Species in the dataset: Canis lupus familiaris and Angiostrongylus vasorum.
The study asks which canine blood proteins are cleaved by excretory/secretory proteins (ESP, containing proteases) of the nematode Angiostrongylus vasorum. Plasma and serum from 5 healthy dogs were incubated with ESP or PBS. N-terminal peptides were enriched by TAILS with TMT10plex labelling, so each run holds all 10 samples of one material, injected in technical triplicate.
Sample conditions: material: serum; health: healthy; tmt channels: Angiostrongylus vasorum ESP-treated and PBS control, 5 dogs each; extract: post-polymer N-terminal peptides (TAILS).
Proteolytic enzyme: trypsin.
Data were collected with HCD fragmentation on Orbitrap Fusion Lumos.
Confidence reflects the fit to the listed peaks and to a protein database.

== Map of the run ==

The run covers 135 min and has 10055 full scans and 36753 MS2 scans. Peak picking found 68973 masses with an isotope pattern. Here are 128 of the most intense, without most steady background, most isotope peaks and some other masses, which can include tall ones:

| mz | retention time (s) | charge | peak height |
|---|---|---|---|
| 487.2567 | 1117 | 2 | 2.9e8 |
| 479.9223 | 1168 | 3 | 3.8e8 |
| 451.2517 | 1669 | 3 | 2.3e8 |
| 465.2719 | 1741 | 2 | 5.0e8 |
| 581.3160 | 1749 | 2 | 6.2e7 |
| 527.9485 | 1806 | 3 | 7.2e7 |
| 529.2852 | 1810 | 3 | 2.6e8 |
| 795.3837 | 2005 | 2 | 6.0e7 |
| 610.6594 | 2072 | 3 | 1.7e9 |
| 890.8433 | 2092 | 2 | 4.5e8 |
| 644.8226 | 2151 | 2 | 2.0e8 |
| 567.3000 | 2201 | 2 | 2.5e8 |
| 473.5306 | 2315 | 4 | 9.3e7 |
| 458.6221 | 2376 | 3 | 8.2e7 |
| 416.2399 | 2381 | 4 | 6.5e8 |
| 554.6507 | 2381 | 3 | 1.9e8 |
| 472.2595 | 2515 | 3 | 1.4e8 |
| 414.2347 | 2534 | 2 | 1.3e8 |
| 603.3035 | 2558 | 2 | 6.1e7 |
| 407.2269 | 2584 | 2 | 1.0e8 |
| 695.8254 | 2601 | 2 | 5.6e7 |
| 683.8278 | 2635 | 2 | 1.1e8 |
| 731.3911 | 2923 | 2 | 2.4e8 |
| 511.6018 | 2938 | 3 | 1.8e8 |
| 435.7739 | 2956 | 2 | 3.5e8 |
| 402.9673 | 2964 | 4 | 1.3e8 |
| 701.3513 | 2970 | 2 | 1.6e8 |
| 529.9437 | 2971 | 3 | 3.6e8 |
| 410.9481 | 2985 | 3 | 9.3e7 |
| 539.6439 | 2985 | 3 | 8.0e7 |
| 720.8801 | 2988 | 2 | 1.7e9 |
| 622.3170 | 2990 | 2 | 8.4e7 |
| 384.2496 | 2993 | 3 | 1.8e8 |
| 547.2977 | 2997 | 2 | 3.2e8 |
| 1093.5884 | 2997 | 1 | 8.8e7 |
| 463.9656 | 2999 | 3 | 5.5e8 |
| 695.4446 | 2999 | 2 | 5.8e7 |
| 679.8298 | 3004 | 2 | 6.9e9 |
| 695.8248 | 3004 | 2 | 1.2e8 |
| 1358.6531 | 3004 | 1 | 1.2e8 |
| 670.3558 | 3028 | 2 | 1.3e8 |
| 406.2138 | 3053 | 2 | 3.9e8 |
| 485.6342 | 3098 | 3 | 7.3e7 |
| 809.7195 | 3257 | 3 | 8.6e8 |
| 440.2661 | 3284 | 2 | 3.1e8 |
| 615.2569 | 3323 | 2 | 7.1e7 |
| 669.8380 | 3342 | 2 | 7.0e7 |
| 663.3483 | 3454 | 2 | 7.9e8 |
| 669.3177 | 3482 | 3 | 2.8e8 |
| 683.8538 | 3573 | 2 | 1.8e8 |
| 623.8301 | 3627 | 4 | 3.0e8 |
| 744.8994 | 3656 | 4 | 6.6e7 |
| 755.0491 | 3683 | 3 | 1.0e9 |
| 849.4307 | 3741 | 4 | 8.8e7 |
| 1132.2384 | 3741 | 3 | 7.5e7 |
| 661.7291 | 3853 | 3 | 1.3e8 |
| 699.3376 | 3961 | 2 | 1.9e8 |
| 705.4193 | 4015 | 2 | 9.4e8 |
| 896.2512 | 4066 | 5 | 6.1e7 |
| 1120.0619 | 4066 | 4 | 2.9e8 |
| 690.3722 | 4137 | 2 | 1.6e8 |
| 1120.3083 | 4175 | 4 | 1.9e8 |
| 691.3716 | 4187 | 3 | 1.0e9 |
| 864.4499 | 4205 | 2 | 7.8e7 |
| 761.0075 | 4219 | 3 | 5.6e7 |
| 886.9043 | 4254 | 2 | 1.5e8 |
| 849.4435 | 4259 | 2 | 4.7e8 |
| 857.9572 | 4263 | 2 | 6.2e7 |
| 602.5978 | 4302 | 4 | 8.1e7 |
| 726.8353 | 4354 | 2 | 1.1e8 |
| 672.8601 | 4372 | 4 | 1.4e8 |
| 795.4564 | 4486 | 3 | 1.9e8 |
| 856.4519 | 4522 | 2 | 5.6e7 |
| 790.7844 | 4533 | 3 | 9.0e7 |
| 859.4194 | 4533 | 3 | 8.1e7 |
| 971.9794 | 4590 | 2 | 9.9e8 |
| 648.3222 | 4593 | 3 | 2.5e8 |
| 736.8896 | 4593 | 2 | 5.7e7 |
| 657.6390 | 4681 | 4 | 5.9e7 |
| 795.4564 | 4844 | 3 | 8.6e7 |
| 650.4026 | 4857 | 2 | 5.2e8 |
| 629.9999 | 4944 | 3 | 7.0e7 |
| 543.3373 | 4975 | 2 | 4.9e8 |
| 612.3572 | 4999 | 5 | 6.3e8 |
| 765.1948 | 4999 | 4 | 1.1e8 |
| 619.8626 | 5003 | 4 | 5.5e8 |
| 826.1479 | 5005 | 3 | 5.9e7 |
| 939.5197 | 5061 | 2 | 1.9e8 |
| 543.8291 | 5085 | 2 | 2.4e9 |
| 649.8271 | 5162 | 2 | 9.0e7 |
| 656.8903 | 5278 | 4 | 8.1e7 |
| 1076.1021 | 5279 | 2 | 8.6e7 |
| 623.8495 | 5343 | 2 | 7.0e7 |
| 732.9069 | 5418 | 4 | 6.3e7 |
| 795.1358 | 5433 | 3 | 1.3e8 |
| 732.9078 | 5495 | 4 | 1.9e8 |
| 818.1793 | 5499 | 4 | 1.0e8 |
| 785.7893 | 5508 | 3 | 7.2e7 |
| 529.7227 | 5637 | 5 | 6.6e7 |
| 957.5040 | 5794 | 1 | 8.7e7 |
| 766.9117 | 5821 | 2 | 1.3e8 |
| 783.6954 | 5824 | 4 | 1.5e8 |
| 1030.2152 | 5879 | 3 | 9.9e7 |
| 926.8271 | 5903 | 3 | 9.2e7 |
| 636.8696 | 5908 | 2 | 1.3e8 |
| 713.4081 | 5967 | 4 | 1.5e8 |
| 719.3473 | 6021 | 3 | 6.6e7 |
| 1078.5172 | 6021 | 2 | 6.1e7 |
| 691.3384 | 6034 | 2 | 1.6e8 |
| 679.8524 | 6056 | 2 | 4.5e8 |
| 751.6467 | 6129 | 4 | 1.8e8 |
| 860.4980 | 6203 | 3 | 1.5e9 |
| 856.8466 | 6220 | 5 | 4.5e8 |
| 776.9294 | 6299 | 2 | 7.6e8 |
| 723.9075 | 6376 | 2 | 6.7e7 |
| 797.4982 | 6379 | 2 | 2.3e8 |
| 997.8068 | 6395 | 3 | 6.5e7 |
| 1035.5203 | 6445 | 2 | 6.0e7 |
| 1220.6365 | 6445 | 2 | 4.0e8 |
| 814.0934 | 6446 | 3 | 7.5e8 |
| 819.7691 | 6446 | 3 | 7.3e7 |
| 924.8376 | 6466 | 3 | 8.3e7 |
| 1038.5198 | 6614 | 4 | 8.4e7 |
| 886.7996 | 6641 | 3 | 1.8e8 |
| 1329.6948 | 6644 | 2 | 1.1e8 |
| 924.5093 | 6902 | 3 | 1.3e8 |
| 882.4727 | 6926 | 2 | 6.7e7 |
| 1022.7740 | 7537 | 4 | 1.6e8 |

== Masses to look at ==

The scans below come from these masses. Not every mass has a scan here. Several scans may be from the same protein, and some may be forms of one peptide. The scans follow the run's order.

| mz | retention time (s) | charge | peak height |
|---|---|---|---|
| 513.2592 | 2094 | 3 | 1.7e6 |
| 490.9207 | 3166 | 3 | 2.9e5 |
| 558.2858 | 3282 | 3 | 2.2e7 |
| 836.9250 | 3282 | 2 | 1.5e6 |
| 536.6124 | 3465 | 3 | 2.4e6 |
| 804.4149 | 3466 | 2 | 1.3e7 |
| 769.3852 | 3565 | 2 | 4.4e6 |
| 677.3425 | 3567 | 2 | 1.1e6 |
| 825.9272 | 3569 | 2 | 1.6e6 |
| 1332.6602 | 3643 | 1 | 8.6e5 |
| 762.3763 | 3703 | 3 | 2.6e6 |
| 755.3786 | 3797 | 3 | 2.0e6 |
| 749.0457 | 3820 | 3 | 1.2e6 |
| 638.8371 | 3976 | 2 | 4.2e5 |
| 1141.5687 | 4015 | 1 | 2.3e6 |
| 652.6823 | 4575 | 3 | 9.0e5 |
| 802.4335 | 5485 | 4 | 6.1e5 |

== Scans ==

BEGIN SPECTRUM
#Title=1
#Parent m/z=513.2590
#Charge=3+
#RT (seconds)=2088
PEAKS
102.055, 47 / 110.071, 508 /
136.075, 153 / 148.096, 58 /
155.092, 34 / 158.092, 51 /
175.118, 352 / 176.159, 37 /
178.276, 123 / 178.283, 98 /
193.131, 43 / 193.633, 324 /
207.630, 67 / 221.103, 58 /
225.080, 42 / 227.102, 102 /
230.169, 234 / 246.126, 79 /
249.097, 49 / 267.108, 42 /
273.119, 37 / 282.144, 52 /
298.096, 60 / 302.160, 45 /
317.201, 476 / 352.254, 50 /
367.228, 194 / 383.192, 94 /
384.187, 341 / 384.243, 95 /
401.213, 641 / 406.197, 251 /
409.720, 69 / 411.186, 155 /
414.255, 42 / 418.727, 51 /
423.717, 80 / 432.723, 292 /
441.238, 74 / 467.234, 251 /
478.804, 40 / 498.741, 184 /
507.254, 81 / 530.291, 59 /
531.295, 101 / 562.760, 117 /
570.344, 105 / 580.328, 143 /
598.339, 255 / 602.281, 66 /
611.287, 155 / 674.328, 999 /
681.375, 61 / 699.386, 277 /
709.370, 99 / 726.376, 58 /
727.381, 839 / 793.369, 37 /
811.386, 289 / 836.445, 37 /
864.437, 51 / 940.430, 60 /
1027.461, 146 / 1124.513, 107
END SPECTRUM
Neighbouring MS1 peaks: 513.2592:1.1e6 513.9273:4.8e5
Marked peaks: y1 (175.118), y3 (401.213), y5 (674.328), y6 (811.386), y6^2+ (406.197), y7 (940.430), y8 (1027.461), y9 (1124.513), y9^2+ (562.760), y10^2+ (611.287), b1 (317.201), b2 (414.255), b4 (598.339), b5 (727.381), b6 (864.437), b6^2+ (432.723), y1-NH3 (158.092), y3-NH3 (384.187), y6-H2O (793.369), y10-H2O^2+ (602.281), b4-H2O (580.328), b5-H2O (709.370), b6-H2O^2+ (423.717), a4 (570.344), a5 (699.386), a6 (836.445), prec-H2O^3+ (507.254), int PE (227.102), int EH-H2O (249.097), int EH (267.108), int PPS (282.144), int HC[+57.0215] (298.096), int PPSE (411.186), imm E (102.055), imm H (110.071), intact tag (230.169)
Candidate: [+229.1629]-SPPSEHC[+57.0215]IPER
Confidence: near certain

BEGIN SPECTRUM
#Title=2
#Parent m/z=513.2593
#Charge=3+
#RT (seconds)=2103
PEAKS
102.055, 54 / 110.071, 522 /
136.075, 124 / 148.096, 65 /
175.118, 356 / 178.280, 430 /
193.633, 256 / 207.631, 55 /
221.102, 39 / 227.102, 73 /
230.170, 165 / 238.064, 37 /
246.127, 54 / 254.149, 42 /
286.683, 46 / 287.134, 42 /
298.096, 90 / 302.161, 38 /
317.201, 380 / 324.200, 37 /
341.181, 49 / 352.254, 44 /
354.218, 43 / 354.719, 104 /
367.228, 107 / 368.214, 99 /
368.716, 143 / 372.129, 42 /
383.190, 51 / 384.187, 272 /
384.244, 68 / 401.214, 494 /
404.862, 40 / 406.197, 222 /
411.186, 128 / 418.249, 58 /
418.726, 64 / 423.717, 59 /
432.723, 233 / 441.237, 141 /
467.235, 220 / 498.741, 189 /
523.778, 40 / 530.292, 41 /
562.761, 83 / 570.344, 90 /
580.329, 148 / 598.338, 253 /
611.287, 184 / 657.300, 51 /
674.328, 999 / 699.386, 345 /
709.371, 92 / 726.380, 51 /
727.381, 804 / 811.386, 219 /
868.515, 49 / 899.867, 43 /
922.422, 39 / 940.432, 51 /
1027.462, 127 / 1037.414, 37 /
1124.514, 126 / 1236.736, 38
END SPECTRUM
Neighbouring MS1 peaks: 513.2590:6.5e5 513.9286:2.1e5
Same precursor as scan 1 and at about the same time. The peaks in common include scan 1's y5, y6, y6^2+, y7, y8, y9, y9^2+ and y10^2+.
Marked peaks: y1 (175.118), y3 (401.214), y5 (674.328), y6 (811.386), y6^2+ (406.197), y7 (940.432), y8 (1027.462), y9 (1124.514), y9^2+ (562.761), y10^2+ (611.287), b1 (317.201), b4 (598.338), b5 (727.381), b6^2+ (432.723), y2-NH3 (287.134), y3-NH3 (384.187), y5-NH3 (657.300), y7-H2O (922.422), b4-H2O (580.329), b5-H2O (709.371), b6-H2O^2+ (423.717), a4 (570.344), a5 (699.386), int PE (227.102), int HC[+57.0215] (298.096), int PPSE (411.186), imm E (102.055), imm H (110.071), intact tag (230.170)
Candidate: [+229.1629]-SPPSEHC[+57.0215]IPER
Confidence: near certain

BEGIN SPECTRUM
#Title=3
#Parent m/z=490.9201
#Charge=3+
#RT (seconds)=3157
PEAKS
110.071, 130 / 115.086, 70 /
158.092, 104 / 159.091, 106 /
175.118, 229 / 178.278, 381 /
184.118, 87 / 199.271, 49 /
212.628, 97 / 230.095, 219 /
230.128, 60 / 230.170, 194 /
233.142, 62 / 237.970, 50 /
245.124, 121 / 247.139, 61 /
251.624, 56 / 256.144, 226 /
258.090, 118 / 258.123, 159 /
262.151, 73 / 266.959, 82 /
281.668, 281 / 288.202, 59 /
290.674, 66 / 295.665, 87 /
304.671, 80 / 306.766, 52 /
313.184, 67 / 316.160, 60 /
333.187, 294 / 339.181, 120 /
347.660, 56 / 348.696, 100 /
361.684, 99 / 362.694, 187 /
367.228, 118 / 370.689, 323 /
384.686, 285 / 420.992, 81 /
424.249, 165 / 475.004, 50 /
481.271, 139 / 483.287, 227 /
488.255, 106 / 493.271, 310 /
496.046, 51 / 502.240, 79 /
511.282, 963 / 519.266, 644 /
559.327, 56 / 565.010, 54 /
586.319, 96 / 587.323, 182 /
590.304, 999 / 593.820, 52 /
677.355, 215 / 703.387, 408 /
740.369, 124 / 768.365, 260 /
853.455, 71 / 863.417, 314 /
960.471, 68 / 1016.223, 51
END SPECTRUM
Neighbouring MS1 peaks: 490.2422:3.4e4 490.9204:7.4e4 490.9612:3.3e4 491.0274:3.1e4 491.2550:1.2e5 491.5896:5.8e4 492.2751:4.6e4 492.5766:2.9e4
Marked peaks: y1 (175.118), y2 (262.151), y3 (333.187), y4 (519.266), y5 (590.304), y6 (703.387), y7 (863.417), y8 (960.471), b1 (367.228), b1^2+ (184.118), b2 (424.249), b2^2+ (212.628), b3 (511.282), b3^2+ (256.144), b4^2+ (304.671), b5 (768.365), b5^2+ (384.686), y1-NH3 (158.092), y2-NH3 (245.124), y3-NH3 (316.160), y4-NH3 (502.240), y4-NH3^2+ (251.624), b3-H2O (493.271), b3-H2O^2+ (247.139), b4-H2O^2+ (295.665), a3 (483.287), a5 (740.369), int PC[+57.0215]-CO (230.095), int AW-CO (230.128), int PC[+57.0215] (258.090), int AW (258.123), imm H (110.071), imm W (159.091), intact tag (230.170)
Candidate: [+229.1629]-HGSPC[+57.0215]LAWASR
Confidence: near certain

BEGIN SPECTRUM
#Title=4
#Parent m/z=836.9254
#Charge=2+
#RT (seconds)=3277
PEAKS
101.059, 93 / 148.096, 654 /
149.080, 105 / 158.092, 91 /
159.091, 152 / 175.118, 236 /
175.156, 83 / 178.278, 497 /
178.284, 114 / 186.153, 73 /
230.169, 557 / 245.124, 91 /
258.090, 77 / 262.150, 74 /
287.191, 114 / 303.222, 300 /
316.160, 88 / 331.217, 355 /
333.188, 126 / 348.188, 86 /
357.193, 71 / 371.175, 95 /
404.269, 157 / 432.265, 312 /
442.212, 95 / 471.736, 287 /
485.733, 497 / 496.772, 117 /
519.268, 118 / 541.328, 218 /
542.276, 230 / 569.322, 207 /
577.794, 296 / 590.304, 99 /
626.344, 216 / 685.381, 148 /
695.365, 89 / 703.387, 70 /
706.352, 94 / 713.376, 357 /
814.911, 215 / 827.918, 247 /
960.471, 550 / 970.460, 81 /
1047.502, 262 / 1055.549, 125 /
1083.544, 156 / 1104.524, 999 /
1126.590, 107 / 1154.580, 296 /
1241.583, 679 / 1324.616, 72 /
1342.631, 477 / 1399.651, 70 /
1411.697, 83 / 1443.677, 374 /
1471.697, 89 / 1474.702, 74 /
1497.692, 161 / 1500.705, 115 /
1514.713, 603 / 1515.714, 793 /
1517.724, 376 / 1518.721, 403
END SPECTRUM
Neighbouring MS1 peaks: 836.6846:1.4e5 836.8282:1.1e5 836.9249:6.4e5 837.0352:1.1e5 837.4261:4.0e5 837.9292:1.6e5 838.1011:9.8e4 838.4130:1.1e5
Against scan 3, the neutral mass is about 202.10 Da heavier. Recurring here: that scan's y1, y2, y3, y4, y5, y6 and y8. Moved by the same mass, divided by the ion's charge: scan 3's b1 to 569.322 (b3 here), b2 to 626.344 (b4 here), b3 to 713.376 (b5 here), b5 to 970.460 (b7 here), b5^2+ to 485.733 (b7^2+ here).
Marked peaks: y1 (175.118), y2 (262.150), y3 (333.188), y4 (519.268), y5 (590.304), y6 (703.387), y8 (960.471), y9 (1047.502), y10 (1104.524), y11 (1241.583), y12 (1342.631), b1 (331.217), b2 (432.265), b3 (569.322), b4 (626.344), b5 (713.376), b7 (970.460), b7^2+ (485.733), b8 (1083.544), b8^2+ (542.276), b9 (1154.580), b9^2+ (577.794), b11 (1411.697), b11^2+ (706.352), y1-NH3 (158.092), y2-NH3 (245.124), y3-NH3 (316.160), y6-H2O (685.381), y8-H2O^2+ (471.736), y12-H2O (1324.616), b5-H2O (695.365), a1 (303.222), a2 (404.269), a3 (541.328), a8 (1055.549), a9 (1126.590), prec-H2O^2+ (827.918), int PC[+57.0215] (258.090), int PC[+57.0215]L (371.175), int PC[+57.0215]LA (442.212), imm W (159.091), intact tag (230.169)
Candidate: [+229.1629]-TTHGSPC[+57.0215]LAWASR
Confidence: near certain

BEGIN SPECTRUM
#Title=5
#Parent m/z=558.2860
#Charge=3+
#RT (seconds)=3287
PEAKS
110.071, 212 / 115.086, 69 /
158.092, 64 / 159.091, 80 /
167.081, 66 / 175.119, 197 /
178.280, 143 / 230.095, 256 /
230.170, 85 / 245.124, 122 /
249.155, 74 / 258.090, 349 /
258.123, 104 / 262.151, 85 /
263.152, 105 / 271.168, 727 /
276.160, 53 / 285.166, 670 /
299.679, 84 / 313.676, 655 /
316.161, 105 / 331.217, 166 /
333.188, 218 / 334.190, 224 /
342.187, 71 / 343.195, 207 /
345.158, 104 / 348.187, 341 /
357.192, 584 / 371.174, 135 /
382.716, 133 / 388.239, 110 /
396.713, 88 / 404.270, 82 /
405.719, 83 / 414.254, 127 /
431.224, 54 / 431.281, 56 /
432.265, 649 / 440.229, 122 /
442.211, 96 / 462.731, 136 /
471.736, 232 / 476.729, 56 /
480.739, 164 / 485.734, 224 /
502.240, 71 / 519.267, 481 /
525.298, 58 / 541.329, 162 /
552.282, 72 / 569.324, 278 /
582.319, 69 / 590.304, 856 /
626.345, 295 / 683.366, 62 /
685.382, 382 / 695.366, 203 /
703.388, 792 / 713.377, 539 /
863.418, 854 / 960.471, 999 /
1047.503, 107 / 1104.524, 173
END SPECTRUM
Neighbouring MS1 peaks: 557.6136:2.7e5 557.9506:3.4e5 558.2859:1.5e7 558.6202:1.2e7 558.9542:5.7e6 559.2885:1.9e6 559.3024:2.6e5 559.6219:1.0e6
Same neutral mass as scan 4, in a different charge state and at about the same time. Recurring here: that scan's y2, y3, y4, y5, y6, y8, y9 and y10.
Marked peaks: y1 (175.119), y2 (262.151), y3 (333.188), y4 (519.267), y5 (590.304), y6 (703.388), y7 (863.418), y8 (960.471), y8^2+ (480.739), y9 (1047.503), y10 (1104.524), b1 (331.217), b2 (432.265), b3 (569.324), b3^2+ (285.166), b4 (626.345), b4^2+ (313.676), b5 (713.377), b5^2+ (357.192), b6^2+ (405.719), b7^2+ (485.734), y1-NH3 (158.092), y2-NH3 (245.124), y3-NH3 (316.161), y4-NH3 (502.240), y6-H2O (685.382), y6-H2O^2+ (343.195), y8-H2O^2+ (471.736), b2-H2O (414.254), b3-H2O^2+ (276.160), b5-H2O (695.366), b5-H2O^2+ (348.187), b6-H2O^2+ (396.713), b7-H2O^2+ (476.729), a2 (404.270), a3 (541.329), prec-H2O^3+ (552.282), int PC[+57.0215]-CO (230.095), int PC[+57.0215] (258.090), int AW (258.123), int C[+57.0215]LA (345.158), int PC[+57.0215]L (371.174), int PC[+57.0215]LA (442.211), imm H (110.071), imm W (159.091), intact tag (230.170)
Candidate: [+229.1629]-TTHGSPC[+57.0215]LAWASR
Confidence: near certain

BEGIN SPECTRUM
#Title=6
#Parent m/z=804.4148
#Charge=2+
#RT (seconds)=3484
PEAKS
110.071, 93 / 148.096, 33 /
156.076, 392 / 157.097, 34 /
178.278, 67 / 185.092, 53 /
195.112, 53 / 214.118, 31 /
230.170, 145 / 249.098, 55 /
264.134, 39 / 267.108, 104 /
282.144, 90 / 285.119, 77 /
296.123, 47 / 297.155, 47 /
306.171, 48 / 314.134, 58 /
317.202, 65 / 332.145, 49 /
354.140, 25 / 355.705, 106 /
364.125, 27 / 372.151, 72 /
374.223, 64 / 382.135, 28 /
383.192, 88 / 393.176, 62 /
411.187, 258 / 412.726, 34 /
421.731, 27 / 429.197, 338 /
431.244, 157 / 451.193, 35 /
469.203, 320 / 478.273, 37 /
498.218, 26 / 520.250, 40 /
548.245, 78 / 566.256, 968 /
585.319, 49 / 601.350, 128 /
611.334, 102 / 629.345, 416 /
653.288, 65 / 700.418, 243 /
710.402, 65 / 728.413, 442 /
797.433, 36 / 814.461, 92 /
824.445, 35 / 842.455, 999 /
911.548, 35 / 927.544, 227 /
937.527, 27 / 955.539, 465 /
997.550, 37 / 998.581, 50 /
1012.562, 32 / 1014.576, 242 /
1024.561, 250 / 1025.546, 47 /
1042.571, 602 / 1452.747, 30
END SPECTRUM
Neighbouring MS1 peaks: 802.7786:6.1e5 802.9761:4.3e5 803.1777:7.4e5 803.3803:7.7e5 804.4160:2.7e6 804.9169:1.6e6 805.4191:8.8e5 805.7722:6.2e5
Marked peaks: y1 (156.076), y2 (285.119), y3 (372.151), y4 (469.203), y5 (566.256), y6 (653.288), b1 (317.202), b2 (374.223), b3 (431.244), b5 (629.345), b6 (728.413), b7 (842.455), b8 (955.539), b9 (1042.571), b13 (1452.747), y2-H2O (267.108), y3-H2O (354.140), y4-H2O (451.193), y5-H2O (548.245), b5-H2O (611.334), b6-H2O (710.402), b7-H2O (824.445), b8-H2O (937.527), b9-H2O (1024.561), b9-NH3 (1025.546), a5 (601.350), a6 (700.418), a7 (814.461), a8 (927.544), a9 (1014.576), int SP-CO (157.097), int SP (185.092), int PP (195.112), int VN (214.118), int SPP-H2O (264.134), int SPP (282.144), int PSE-H2O (296.123), int PSE (314.134), int PPSE (411.187), imm H (110.071), intact tag (230.170)
Candidate: [+229.1629]-SGGPTVNLSPPSEH
Confidence: near certain

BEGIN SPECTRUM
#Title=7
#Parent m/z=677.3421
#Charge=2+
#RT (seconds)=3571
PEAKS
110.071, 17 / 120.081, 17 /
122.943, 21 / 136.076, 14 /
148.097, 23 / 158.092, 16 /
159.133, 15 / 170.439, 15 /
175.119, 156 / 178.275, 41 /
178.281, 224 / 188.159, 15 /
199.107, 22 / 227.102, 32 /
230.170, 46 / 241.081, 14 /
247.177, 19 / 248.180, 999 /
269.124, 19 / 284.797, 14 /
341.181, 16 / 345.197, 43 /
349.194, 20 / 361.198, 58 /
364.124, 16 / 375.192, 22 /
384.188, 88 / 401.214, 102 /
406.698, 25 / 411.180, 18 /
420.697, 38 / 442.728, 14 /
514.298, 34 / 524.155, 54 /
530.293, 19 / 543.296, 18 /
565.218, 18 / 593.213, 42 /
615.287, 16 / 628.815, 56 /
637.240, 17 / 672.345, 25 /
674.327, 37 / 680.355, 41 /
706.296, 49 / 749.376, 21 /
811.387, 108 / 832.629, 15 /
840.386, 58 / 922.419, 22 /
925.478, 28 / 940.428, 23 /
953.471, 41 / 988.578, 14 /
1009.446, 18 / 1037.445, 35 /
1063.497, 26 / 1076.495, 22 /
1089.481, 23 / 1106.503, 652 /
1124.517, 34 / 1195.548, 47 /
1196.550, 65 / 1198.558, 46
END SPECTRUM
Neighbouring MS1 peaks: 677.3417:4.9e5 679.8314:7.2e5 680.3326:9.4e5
Against scan 1, the neutral mass is about 184.09 Da lighter. Shared peaks include that scan's y1, y3, y5, y6 and y7. Shifted by that mass: scan 1's b5 to 543.296 (b3 here), b6 to 680.355 (b4 here).
Marked peaks: y1 (175.119), y3 (401.214), y4 (514.298), y5 (674.327), y6 (811.387), y7 (940.428), b3 (543.296), b4 (680.355), b5 (840.386), b5^2+ (420.697), b6 (953.471), y1-NH3 (158.092), y3-NH3 (384.188), y7-H2O (922.419), y8-H2O (1009.446), a6 (925.478), int HC[+57.0215]I (411.180), imm H (110.071), intact tag (230.170)
Candidate: [+229.1629]-PSEHC[+57.0215]IPER
Confidence: near certain

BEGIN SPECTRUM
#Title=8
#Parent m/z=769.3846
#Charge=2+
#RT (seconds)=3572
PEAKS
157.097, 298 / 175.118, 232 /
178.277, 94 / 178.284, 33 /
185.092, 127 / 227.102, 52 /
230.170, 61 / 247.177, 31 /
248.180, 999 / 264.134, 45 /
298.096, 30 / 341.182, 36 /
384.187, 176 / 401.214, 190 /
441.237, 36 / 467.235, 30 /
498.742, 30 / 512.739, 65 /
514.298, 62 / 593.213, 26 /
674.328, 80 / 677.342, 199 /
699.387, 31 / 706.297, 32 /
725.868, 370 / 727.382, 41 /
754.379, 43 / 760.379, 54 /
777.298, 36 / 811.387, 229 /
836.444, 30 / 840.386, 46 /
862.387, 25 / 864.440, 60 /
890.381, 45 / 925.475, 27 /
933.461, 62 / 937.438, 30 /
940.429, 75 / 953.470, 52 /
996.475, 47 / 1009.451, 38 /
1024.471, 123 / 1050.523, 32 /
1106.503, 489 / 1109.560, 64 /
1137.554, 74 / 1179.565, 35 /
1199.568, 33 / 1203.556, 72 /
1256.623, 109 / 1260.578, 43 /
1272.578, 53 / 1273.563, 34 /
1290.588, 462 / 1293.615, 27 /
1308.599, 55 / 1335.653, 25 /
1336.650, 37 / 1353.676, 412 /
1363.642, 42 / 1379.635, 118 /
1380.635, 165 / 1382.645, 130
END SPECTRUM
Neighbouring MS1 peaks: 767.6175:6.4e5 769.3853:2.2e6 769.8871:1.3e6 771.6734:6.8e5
Same neutral mass as scan 1, at another charge, but 25 min later. Shared peaks include that scan's b5, b6, y1, y3, y5, y6 and y7.
Marked peaks: y1 (175.118), y3 (401.214), y4 (514.298), y5 (674.328), y6 (811.387), y7 (940.429), b5 (727.382), b6 (864.440), b7 (1024.471), b7^2+ (512.739), b8 (1137.554), b10 (1363.642), y3-NH3 (384.187), y8-H2O (1009.451), y9-H2O (1106.503), y10-H2O (1203.556), a5 (699.387), a6 (836.444), a7 (996.475), a8 (1109.560), a10 (1335.653), prec-H2O^2+ (760.379), intact tag (230.170), a10 iso1 (1336.650)
Candidate: [+229.1629]-SPPSEHC[+57.0215]IPER
Confidence: near certain

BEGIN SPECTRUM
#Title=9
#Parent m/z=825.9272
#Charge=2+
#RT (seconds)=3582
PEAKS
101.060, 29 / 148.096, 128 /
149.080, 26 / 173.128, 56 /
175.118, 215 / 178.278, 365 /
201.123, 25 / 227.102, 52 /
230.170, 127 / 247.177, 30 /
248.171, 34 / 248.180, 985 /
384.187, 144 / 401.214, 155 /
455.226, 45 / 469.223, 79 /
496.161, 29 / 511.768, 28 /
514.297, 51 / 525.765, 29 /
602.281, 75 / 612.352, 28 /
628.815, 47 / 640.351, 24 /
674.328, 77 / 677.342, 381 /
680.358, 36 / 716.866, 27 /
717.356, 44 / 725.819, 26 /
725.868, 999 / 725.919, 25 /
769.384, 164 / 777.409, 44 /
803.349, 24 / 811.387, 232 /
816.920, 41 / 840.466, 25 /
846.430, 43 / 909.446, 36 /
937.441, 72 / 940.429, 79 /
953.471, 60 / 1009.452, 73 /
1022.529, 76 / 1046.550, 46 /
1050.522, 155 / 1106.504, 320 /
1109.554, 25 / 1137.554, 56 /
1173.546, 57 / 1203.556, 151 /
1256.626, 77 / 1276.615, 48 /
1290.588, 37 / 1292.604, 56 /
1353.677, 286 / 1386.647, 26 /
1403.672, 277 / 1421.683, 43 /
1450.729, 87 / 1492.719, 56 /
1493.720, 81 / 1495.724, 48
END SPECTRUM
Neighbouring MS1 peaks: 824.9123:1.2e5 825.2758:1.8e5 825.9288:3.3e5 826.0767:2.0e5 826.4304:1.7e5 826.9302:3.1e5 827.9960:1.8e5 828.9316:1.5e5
Compared with scan 2, the neutral mass is about 113.08 Da heavier. The peaks in common include scan 2's y1, y3, y5, y6 and y7. Moved by the same mass: scan 2's b5 to 840.466 (b6 here).
Marked peaks: y1 (175.118), y3 (401.214), y4 (514.297), y5 (674.328), y6 (811.387), y7 (940.429), b6 (840.466), b8 (1137.554), y3-NH3 (384.187), y8-H2O (1009.452), y9-H2O (1106.504), y10-H2O (1203.556), y10-H2O^2+ (602.281), y11-H2O (1290.588), a8 (1109.554), prec-H2O^2+ (816.920), intact tag (230.170)
Candidate: [+229.1629]-LSPPSEHC[+57.0215]IPER
Confidence: near certain

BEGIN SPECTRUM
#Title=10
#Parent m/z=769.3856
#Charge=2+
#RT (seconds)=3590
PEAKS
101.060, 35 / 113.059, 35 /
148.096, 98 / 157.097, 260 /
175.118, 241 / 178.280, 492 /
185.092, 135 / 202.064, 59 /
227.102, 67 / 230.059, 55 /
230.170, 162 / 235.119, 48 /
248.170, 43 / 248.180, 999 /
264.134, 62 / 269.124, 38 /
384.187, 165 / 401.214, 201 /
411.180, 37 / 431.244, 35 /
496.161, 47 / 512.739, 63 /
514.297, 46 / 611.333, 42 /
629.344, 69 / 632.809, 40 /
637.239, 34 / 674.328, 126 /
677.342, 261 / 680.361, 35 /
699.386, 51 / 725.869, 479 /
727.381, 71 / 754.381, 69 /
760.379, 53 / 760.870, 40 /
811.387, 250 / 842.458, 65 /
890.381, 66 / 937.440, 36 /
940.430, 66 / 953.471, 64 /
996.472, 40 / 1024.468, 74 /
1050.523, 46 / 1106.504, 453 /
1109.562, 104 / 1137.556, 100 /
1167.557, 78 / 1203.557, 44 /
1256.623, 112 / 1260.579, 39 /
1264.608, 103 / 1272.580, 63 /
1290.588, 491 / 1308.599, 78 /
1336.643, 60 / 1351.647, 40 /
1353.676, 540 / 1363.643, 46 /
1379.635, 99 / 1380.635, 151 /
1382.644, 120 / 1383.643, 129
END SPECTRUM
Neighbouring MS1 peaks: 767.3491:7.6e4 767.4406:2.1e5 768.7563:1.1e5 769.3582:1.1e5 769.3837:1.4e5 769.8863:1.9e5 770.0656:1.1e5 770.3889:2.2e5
Same neutral mass as scan 2, at another charge, but 25 min later. Recurring here: scan 2's b5, y1, y3, y5, y6 and y7.
Marked peaks: y1 (175.118), y3 (401.214), y4 (514.297), y5 (674.328), y6 (811.387), y7 (940.430), b5 (727.381), b7 (1024.468), b7^2+ (512.739), b8 (1137.556), b10 (1363.643), y3-NH3 (384.187), y9-H2O (1106.504), y10-H2O (1203.557), a5 (699.386), a7 (996.472), a8 (1109.562), prec-H2O^2+ (760.379), prec-NH3^2+ (760.870), int HC[+57.0215]I (411.180), intact tag (230.170)
Candidate: [+229.1629]-SPPSEHC[+57.0215]IPER
Confidence: near certain

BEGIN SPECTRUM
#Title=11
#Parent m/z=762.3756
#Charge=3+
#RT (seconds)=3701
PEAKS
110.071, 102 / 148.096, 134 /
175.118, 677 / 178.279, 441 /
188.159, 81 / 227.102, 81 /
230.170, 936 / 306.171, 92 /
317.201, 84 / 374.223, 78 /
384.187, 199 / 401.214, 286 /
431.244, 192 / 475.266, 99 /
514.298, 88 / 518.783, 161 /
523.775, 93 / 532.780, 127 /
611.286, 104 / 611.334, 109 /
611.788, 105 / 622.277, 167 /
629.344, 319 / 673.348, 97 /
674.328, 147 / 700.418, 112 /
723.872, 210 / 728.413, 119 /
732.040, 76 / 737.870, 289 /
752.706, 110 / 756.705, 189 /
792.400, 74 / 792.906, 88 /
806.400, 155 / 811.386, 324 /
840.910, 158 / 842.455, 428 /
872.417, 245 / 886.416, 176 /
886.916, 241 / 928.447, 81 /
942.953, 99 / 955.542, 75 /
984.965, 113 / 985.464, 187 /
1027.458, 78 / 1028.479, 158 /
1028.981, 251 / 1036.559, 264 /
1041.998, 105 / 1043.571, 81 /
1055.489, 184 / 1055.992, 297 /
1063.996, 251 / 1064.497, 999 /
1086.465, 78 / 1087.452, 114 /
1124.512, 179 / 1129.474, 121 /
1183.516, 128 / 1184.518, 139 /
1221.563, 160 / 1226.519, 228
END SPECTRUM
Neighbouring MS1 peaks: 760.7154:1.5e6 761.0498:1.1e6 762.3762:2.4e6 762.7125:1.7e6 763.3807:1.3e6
Marked peaks: none
Candidate: not identified

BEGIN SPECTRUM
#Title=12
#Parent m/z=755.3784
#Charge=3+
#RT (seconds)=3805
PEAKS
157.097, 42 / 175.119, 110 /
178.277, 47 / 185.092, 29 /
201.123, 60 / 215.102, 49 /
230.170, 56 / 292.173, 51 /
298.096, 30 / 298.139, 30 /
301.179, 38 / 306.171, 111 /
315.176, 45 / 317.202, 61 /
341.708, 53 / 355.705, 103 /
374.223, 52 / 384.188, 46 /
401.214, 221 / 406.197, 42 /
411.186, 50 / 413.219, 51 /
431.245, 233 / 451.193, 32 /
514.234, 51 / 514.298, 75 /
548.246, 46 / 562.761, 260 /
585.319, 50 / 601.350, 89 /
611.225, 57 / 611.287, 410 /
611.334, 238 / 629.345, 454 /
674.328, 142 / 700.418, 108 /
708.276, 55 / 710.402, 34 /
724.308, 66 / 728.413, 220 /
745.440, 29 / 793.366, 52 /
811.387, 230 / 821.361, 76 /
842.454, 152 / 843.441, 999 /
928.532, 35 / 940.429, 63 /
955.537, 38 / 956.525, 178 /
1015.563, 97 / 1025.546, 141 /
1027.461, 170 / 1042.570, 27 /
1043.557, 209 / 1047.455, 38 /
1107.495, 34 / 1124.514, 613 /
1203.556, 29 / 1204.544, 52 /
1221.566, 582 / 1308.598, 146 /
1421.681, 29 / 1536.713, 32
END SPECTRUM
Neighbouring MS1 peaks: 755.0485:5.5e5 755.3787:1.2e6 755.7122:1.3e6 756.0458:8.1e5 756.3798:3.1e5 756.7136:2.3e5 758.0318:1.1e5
Relative to scan 9, this peptide measures about 613.27 Da heavier. Recurring here: scan 9's y1, y3, y4, y5, y6 and y7.
Marked peaks: y1 (175.119), y3 (401.214), y4 (514.298), y5 (674.328), y6 (811.387), y6^2+ (406.197), y7 (940.429), y8 (1027.461), y8^2+ (514.234), y9 (1124.514), y9^2+ (562.761), y10 (1221.566), y10^2+ (611.287), y11 (1308.598), y12 (1421.681), y13 (1536.713), b1 (317.202), b2 (374.223), b3 (431.245), b5 (629.345), b6 (728.413), b7 (843.441), b8 (956.525), b9 (1043.557), y3-NH3 (384.188), y9-NH3 (1107.495), y10-H2O (1203.556), y10-NH3 (1204.544), b5-H2O (611.334), b6-H2O (710.402), b9-H2O (1025.546), a5 (601.350), a6 (700.418), a8 (928.532), a9 (1015.563), int SP-CO (157.097), int SP (185.092), int TV (201.123), int VN[+0.9840] (215.102), int HC[+57.0215] (298.096), int PPSE (411.186), int PSEH (451.193), int PPSEH (548.246), int PSEHC[+57.0215] (611.225), int PPSEHC[+57.0215] (708.276), int PSEHC[+57.0215]I (724.308), intact tag (230.170)
Candidate: [+229.1629]-SGGPTVN[+0.9840]LSPPSEHC[+57.0215]IPER
Confidence: near certain

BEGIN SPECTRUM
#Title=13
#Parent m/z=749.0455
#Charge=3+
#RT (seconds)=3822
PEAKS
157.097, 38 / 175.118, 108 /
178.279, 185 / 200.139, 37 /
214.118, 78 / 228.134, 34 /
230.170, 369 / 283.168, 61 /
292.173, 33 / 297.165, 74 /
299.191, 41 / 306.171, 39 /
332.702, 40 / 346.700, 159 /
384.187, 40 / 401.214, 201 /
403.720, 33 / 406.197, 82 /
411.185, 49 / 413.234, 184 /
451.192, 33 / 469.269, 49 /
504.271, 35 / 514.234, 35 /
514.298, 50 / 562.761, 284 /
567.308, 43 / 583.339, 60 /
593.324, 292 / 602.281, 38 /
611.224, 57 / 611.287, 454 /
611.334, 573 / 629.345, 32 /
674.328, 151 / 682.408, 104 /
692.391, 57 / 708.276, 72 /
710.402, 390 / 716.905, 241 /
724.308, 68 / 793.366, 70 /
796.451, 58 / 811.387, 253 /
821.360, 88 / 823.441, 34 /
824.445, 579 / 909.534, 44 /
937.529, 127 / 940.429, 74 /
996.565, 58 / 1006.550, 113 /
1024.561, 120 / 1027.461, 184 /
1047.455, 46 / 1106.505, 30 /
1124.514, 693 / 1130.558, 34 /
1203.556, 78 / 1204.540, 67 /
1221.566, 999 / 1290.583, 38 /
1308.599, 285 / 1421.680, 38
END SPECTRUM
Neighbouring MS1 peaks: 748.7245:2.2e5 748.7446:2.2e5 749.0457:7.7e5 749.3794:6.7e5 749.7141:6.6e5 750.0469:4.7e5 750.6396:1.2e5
Relative to scan 12, this peptide measures about 19.00 Da lighter. Recurring here: scan 12's y8, y8^2+, y9, y9^2+, y10, y10^2+, y11 and y12. Moved by the same mass: scan 12's b7 to 824.445, b8 to 937.529, b9 to 1024.561.
Marked peaks: y1 (175.118), y3 (401.214), y4 (514.298), y5 (674.328), y6 (811.387), y6^2+ (406.197), y7 (940.429), y8 (1027.461), y8^2+ (514.234), y9 (1124.514), y9^2+ (562.761), y10 (1221.566), y10^2+ (611.287), y11 (1308.599), y12 (1421.680), b1 (299.191), b3 (413.234), b5 (611.334), b6 (710.402), b7 (824.445), b8 (937.529), b9 (1024.561), y3-NH3 (384.187), y9-H2O (1106.505), y10-H2O (1203.556), y10-NH3 (1204.540), y10-H2O^2+ (602.281), y11-H2O (1290.583), b5-H2O (593.324), b6-H2O (692.391), b9-H2O (1006.550), a5 (583.339), a6 (682.408), a7 (796.451), a8 (909.534), a9 (996.565), int NL-CO (200.139), int VN (214.118), int NL (228.134), int PPSE (411.185), int PSEH (451.192), int PSEHC[+57.0215] (611.224), int PPSEHC[+57.0215] (708.276), int PSEHC[+57.0215]I (724.308), intact tag (230.170)
Candidate: [+229.1629]-S[-18.0106]GGPTVNLSPPSEHC[+57.0215]IPER
Confidence: very likely

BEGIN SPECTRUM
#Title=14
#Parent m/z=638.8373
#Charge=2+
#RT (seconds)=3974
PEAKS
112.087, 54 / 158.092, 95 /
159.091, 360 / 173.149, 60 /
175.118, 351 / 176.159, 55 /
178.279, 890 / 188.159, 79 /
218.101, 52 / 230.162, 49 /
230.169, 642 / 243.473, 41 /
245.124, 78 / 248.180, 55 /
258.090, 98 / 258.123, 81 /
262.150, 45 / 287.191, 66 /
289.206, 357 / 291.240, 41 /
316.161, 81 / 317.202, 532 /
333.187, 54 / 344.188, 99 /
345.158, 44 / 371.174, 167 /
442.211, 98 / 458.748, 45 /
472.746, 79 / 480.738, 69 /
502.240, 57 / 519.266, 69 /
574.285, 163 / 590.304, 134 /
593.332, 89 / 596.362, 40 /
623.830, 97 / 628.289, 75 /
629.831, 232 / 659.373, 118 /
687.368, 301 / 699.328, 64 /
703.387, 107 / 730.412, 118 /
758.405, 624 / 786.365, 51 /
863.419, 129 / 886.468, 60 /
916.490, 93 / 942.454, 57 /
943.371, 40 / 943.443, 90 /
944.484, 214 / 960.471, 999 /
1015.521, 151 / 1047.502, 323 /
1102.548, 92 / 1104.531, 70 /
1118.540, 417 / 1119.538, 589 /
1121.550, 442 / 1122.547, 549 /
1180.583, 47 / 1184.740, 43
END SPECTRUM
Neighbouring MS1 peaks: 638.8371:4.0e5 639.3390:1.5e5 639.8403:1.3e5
Compared with scan 3, this peptide measures about 194.08 Da lighter. The peaks in common include that scan's y1, y2, y3, y4, y5, y6, y7 and y8. Moved by the same mass: scan 3's b3 to 317.202 (b1 here), b5 to 574.285 (b3 here).
Marked peaks: y1 (175.118), y2 (262.150), y3 (333.187), y4 (519.266), y5 (590.304), y6 (703.387), y7 (863.419), y8 (960.471), y8^2+ (480.738), b1 (317.202), b3 (574.285), b4 (687.368), b5 (758.405), b6 (944.484), b7 (1015.521), b8 (1102.548), y1-NH3 (158.092), y2-NH3 (245.124), y3-NH3 (316.161), y4-NH3 (502.240), y8-H2O (942.454), y8-NH3 (943.443), a1 (289.206), a4 (659.373), a5 (730.412), a6 (916.490), prec-H2O^2+ (629.831), int PC[+57.0215] (258.090), int AW (258.123), int C[+57.0215]LA (345.158), int PC[+57.0215]L (371.174), int PC[+57.0215]LA (442.211), int PC[+57.0215]LAW (628.289), int PC[+57.0215]LAWA (699.328), imm R-NH3 (112.087), imm W (159.091), intact tag (230.169)
Candidate: [+229.1629]-SPC[+57.0215]LAWASR
Confidence: near certain

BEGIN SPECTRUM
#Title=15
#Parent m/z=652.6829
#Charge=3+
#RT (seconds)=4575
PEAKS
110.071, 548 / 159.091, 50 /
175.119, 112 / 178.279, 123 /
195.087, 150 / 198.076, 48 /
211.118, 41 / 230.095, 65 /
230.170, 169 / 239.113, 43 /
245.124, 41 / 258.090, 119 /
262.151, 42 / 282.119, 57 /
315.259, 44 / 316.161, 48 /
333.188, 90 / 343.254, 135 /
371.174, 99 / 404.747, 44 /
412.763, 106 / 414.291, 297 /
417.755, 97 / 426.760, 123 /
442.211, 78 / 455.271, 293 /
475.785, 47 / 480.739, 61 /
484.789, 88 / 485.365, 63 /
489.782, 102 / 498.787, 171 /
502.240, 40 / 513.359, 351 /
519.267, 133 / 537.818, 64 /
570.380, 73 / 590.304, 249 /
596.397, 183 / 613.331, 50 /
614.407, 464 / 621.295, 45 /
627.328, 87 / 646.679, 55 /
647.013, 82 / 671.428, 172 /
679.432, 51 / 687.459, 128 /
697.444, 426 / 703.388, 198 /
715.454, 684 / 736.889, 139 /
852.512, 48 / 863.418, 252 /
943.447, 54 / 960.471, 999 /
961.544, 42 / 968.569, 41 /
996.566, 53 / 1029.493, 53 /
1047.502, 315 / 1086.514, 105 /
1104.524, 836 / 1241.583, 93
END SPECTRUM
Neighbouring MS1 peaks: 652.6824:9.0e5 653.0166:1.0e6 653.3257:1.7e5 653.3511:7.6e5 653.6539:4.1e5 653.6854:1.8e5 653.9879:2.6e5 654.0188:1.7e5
Against scan 4, this peptide measures about 283.19 Da heavier. Shared peaks include that scan's y3, y4, y5, y6, y8, y9, y10 and y11. Shifted by that mass, divided by the ion's charge: that scan's b1 to 614.407 (b4 here), b2 to 715.454 (b5 here), b3 to 852.512 (b6 here), b5 to 996.566 (b8 here), b7^2+ to 627.328 (b10^2+ here).
Marked peaks: y1 (175.119), y2 (262.151), y3 (333.188), y4 (519.267), y5 (590.304), y6 (703.388), y7 (863.418), y8 (960.471), y8^2+ (480.739), y9 (1047.502), y10 (1104.524), y11 (1241.583), y11^2+ (621.295), b1 (343.254), b2 (414.291), b3 (513.359), b4 (614.407), b5 (715.454), b6 (852.512), b6^2+ (426.760), b7^2+ (455.271), b8 (996.566), b8^2+ (498.787), b10^2+ (627.328), y2-NH3 (245.124), y3-NH3 (316.161), y4-NH3 (502.240), y8-NH3 (943.447), y9-H2O (1029.493), y10-H2O (1086.514), b4-H2O (596.397), b5-H2O (697.444), b6-H2O^2+ (417.755), b8-H2O^2+ (489.782), a1 (315.259), a3 (485.365), a5 (687.459), a8 (968.569), prec-H2O^3+ (646.679), int HG (195.087), int TH-CO (211.118), int PC[+57.0215]-CO (230.095), int TH (239.113), int PC[+57.0215] (258.090), int HGS (282.119), int PC[+57.0215]L (371.174), int PC[+57.0215]LA (442.211), imm H (110.071), imm W (159.091), intact tag (230.170), prec-H2O^3+ iso1 (647.013)
Candidate: [+229.1629]-LAVTTHGSPC[+57.0215]LAWASR
Confidence: near certain

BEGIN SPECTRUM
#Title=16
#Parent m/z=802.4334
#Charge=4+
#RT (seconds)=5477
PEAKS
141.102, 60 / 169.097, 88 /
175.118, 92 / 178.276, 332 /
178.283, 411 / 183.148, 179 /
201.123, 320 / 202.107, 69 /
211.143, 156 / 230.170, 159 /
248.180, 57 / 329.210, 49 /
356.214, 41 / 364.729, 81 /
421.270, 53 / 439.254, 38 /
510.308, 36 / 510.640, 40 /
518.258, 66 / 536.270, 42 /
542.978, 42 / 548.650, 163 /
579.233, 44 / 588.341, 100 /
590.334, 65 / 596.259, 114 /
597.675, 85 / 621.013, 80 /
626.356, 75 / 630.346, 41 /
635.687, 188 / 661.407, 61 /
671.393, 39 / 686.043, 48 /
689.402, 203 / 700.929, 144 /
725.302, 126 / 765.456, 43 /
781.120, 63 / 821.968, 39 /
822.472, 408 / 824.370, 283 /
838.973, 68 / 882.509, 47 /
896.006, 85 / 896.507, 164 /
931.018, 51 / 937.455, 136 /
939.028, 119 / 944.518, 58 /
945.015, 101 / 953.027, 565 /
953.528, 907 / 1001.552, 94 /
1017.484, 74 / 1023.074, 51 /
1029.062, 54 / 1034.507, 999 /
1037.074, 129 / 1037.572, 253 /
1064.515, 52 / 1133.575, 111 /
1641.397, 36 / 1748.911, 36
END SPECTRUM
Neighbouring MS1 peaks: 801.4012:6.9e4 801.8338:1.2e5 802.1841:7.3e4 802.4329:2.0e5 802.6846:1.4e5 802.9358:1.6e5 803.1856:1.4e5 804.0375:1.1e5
Marked peaks: y1 (175.118), y4 (596.259), y5 (725.302), y6 (824.370), y7 (937.455), y8 (1034.507), y9 (1133.575), y4-NH3 (579.233), y8-NH3 (1017.484), int PLVE (439.254), intact tag (230.170)
Candidate: [+229.1629]-QAK[+100.0160]ALSK[+229.1629]DQDFNPAVPLVENFC[+57.0215]R isolated at M+1
Confidence: long shot

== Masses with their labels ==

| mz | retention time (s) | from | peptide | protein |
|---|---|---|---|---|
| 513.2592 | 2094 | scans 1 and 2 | [+229.1629]-SPPSEHC[+57.0215]IPER | Prothrombin (A0A8C0PX10) |
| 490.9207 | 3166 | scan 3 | [+229.1629]-HGSPC[+57.0215]LAWASR | Prothrombin (A0A8C0PX10) |
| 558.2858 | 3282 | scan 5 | [+229.1629]-TTHGSPC[+57.0215]LAWASR | Prothrombin (A0A8C0PX10) |
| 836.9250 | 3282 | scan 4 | [+229.1629]-TTHGSPC[+57.0215]LAWASR | Prothrombin (A0A8C0PX10) |
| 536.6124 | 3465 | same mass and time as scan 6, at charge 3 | [+229.1629]-SGGPTVNLSPPSEH | Prothrombin (A0A8C0PX10) |
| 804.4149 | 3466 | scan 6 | [+229.1629]-SGGPTVNLSPPSEH | Prothrombin (A0A8C0PX10) |
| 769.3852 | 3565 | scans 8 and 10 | [+229.1629]-SPPSEHC[+57.0215]IPER | Prothrombin (A0A8C0PX10) |
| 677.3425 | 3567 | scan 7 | [+229.1629]-PSEHC[+57.0215]IPER | Prothrombin (A0A8C0PX10) |
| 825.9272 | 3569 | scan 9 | [+229.1629]-LSPPSEHC[+57.0215]IPER | Prothrombin (A0A8C0PX10) |
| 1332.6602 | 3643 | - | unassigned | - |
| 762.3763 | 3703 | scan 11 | unassigned | - |
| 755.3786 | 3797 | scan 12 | [+229.1629]-SGGPTVN[+0.9840]LSPPSEHC[+57.0215]IPER | Prothrombin (A0A8C0PX10) |
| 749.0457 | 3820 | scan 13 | [+229.1629]-S[-18.0106]GGPTVNLSPPSEHC[+57.0215]IPER | Prothrombin (A0A8C0PX10) |
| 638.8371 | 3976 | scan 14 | [+229.1629]-SPC[+57.0215]LAWASR | Prothrombin (A0A8C0PX10) |
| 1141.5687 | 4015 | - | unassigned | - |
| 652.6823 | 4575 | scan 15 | [+229.1629]-LAVTTHGSPC[+57.0215]LAWASR | Prothrombin (A0A8C0PX10) |
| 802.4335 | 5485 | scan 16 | [+229.1629]-QAK[+100.0160]ALSK[+229.1629]DQDFNPAVPLVENFC[+57.0215]R isolated at M+1 (only a guess) | Prothrombin (A0A8C0PX10), if the peptide is right |

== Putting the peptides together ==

- Scans 1, 2, 3, 4, 5, 6, 7, 8, 9, 10, 12, 13, 14 and 15: 9 peptides of Prothrombin (F2, A0A8C0PX10, Canis lupus). These scans cover residues 199-217 and 225-240 of its 621 residues. Scan 16 may belong here too.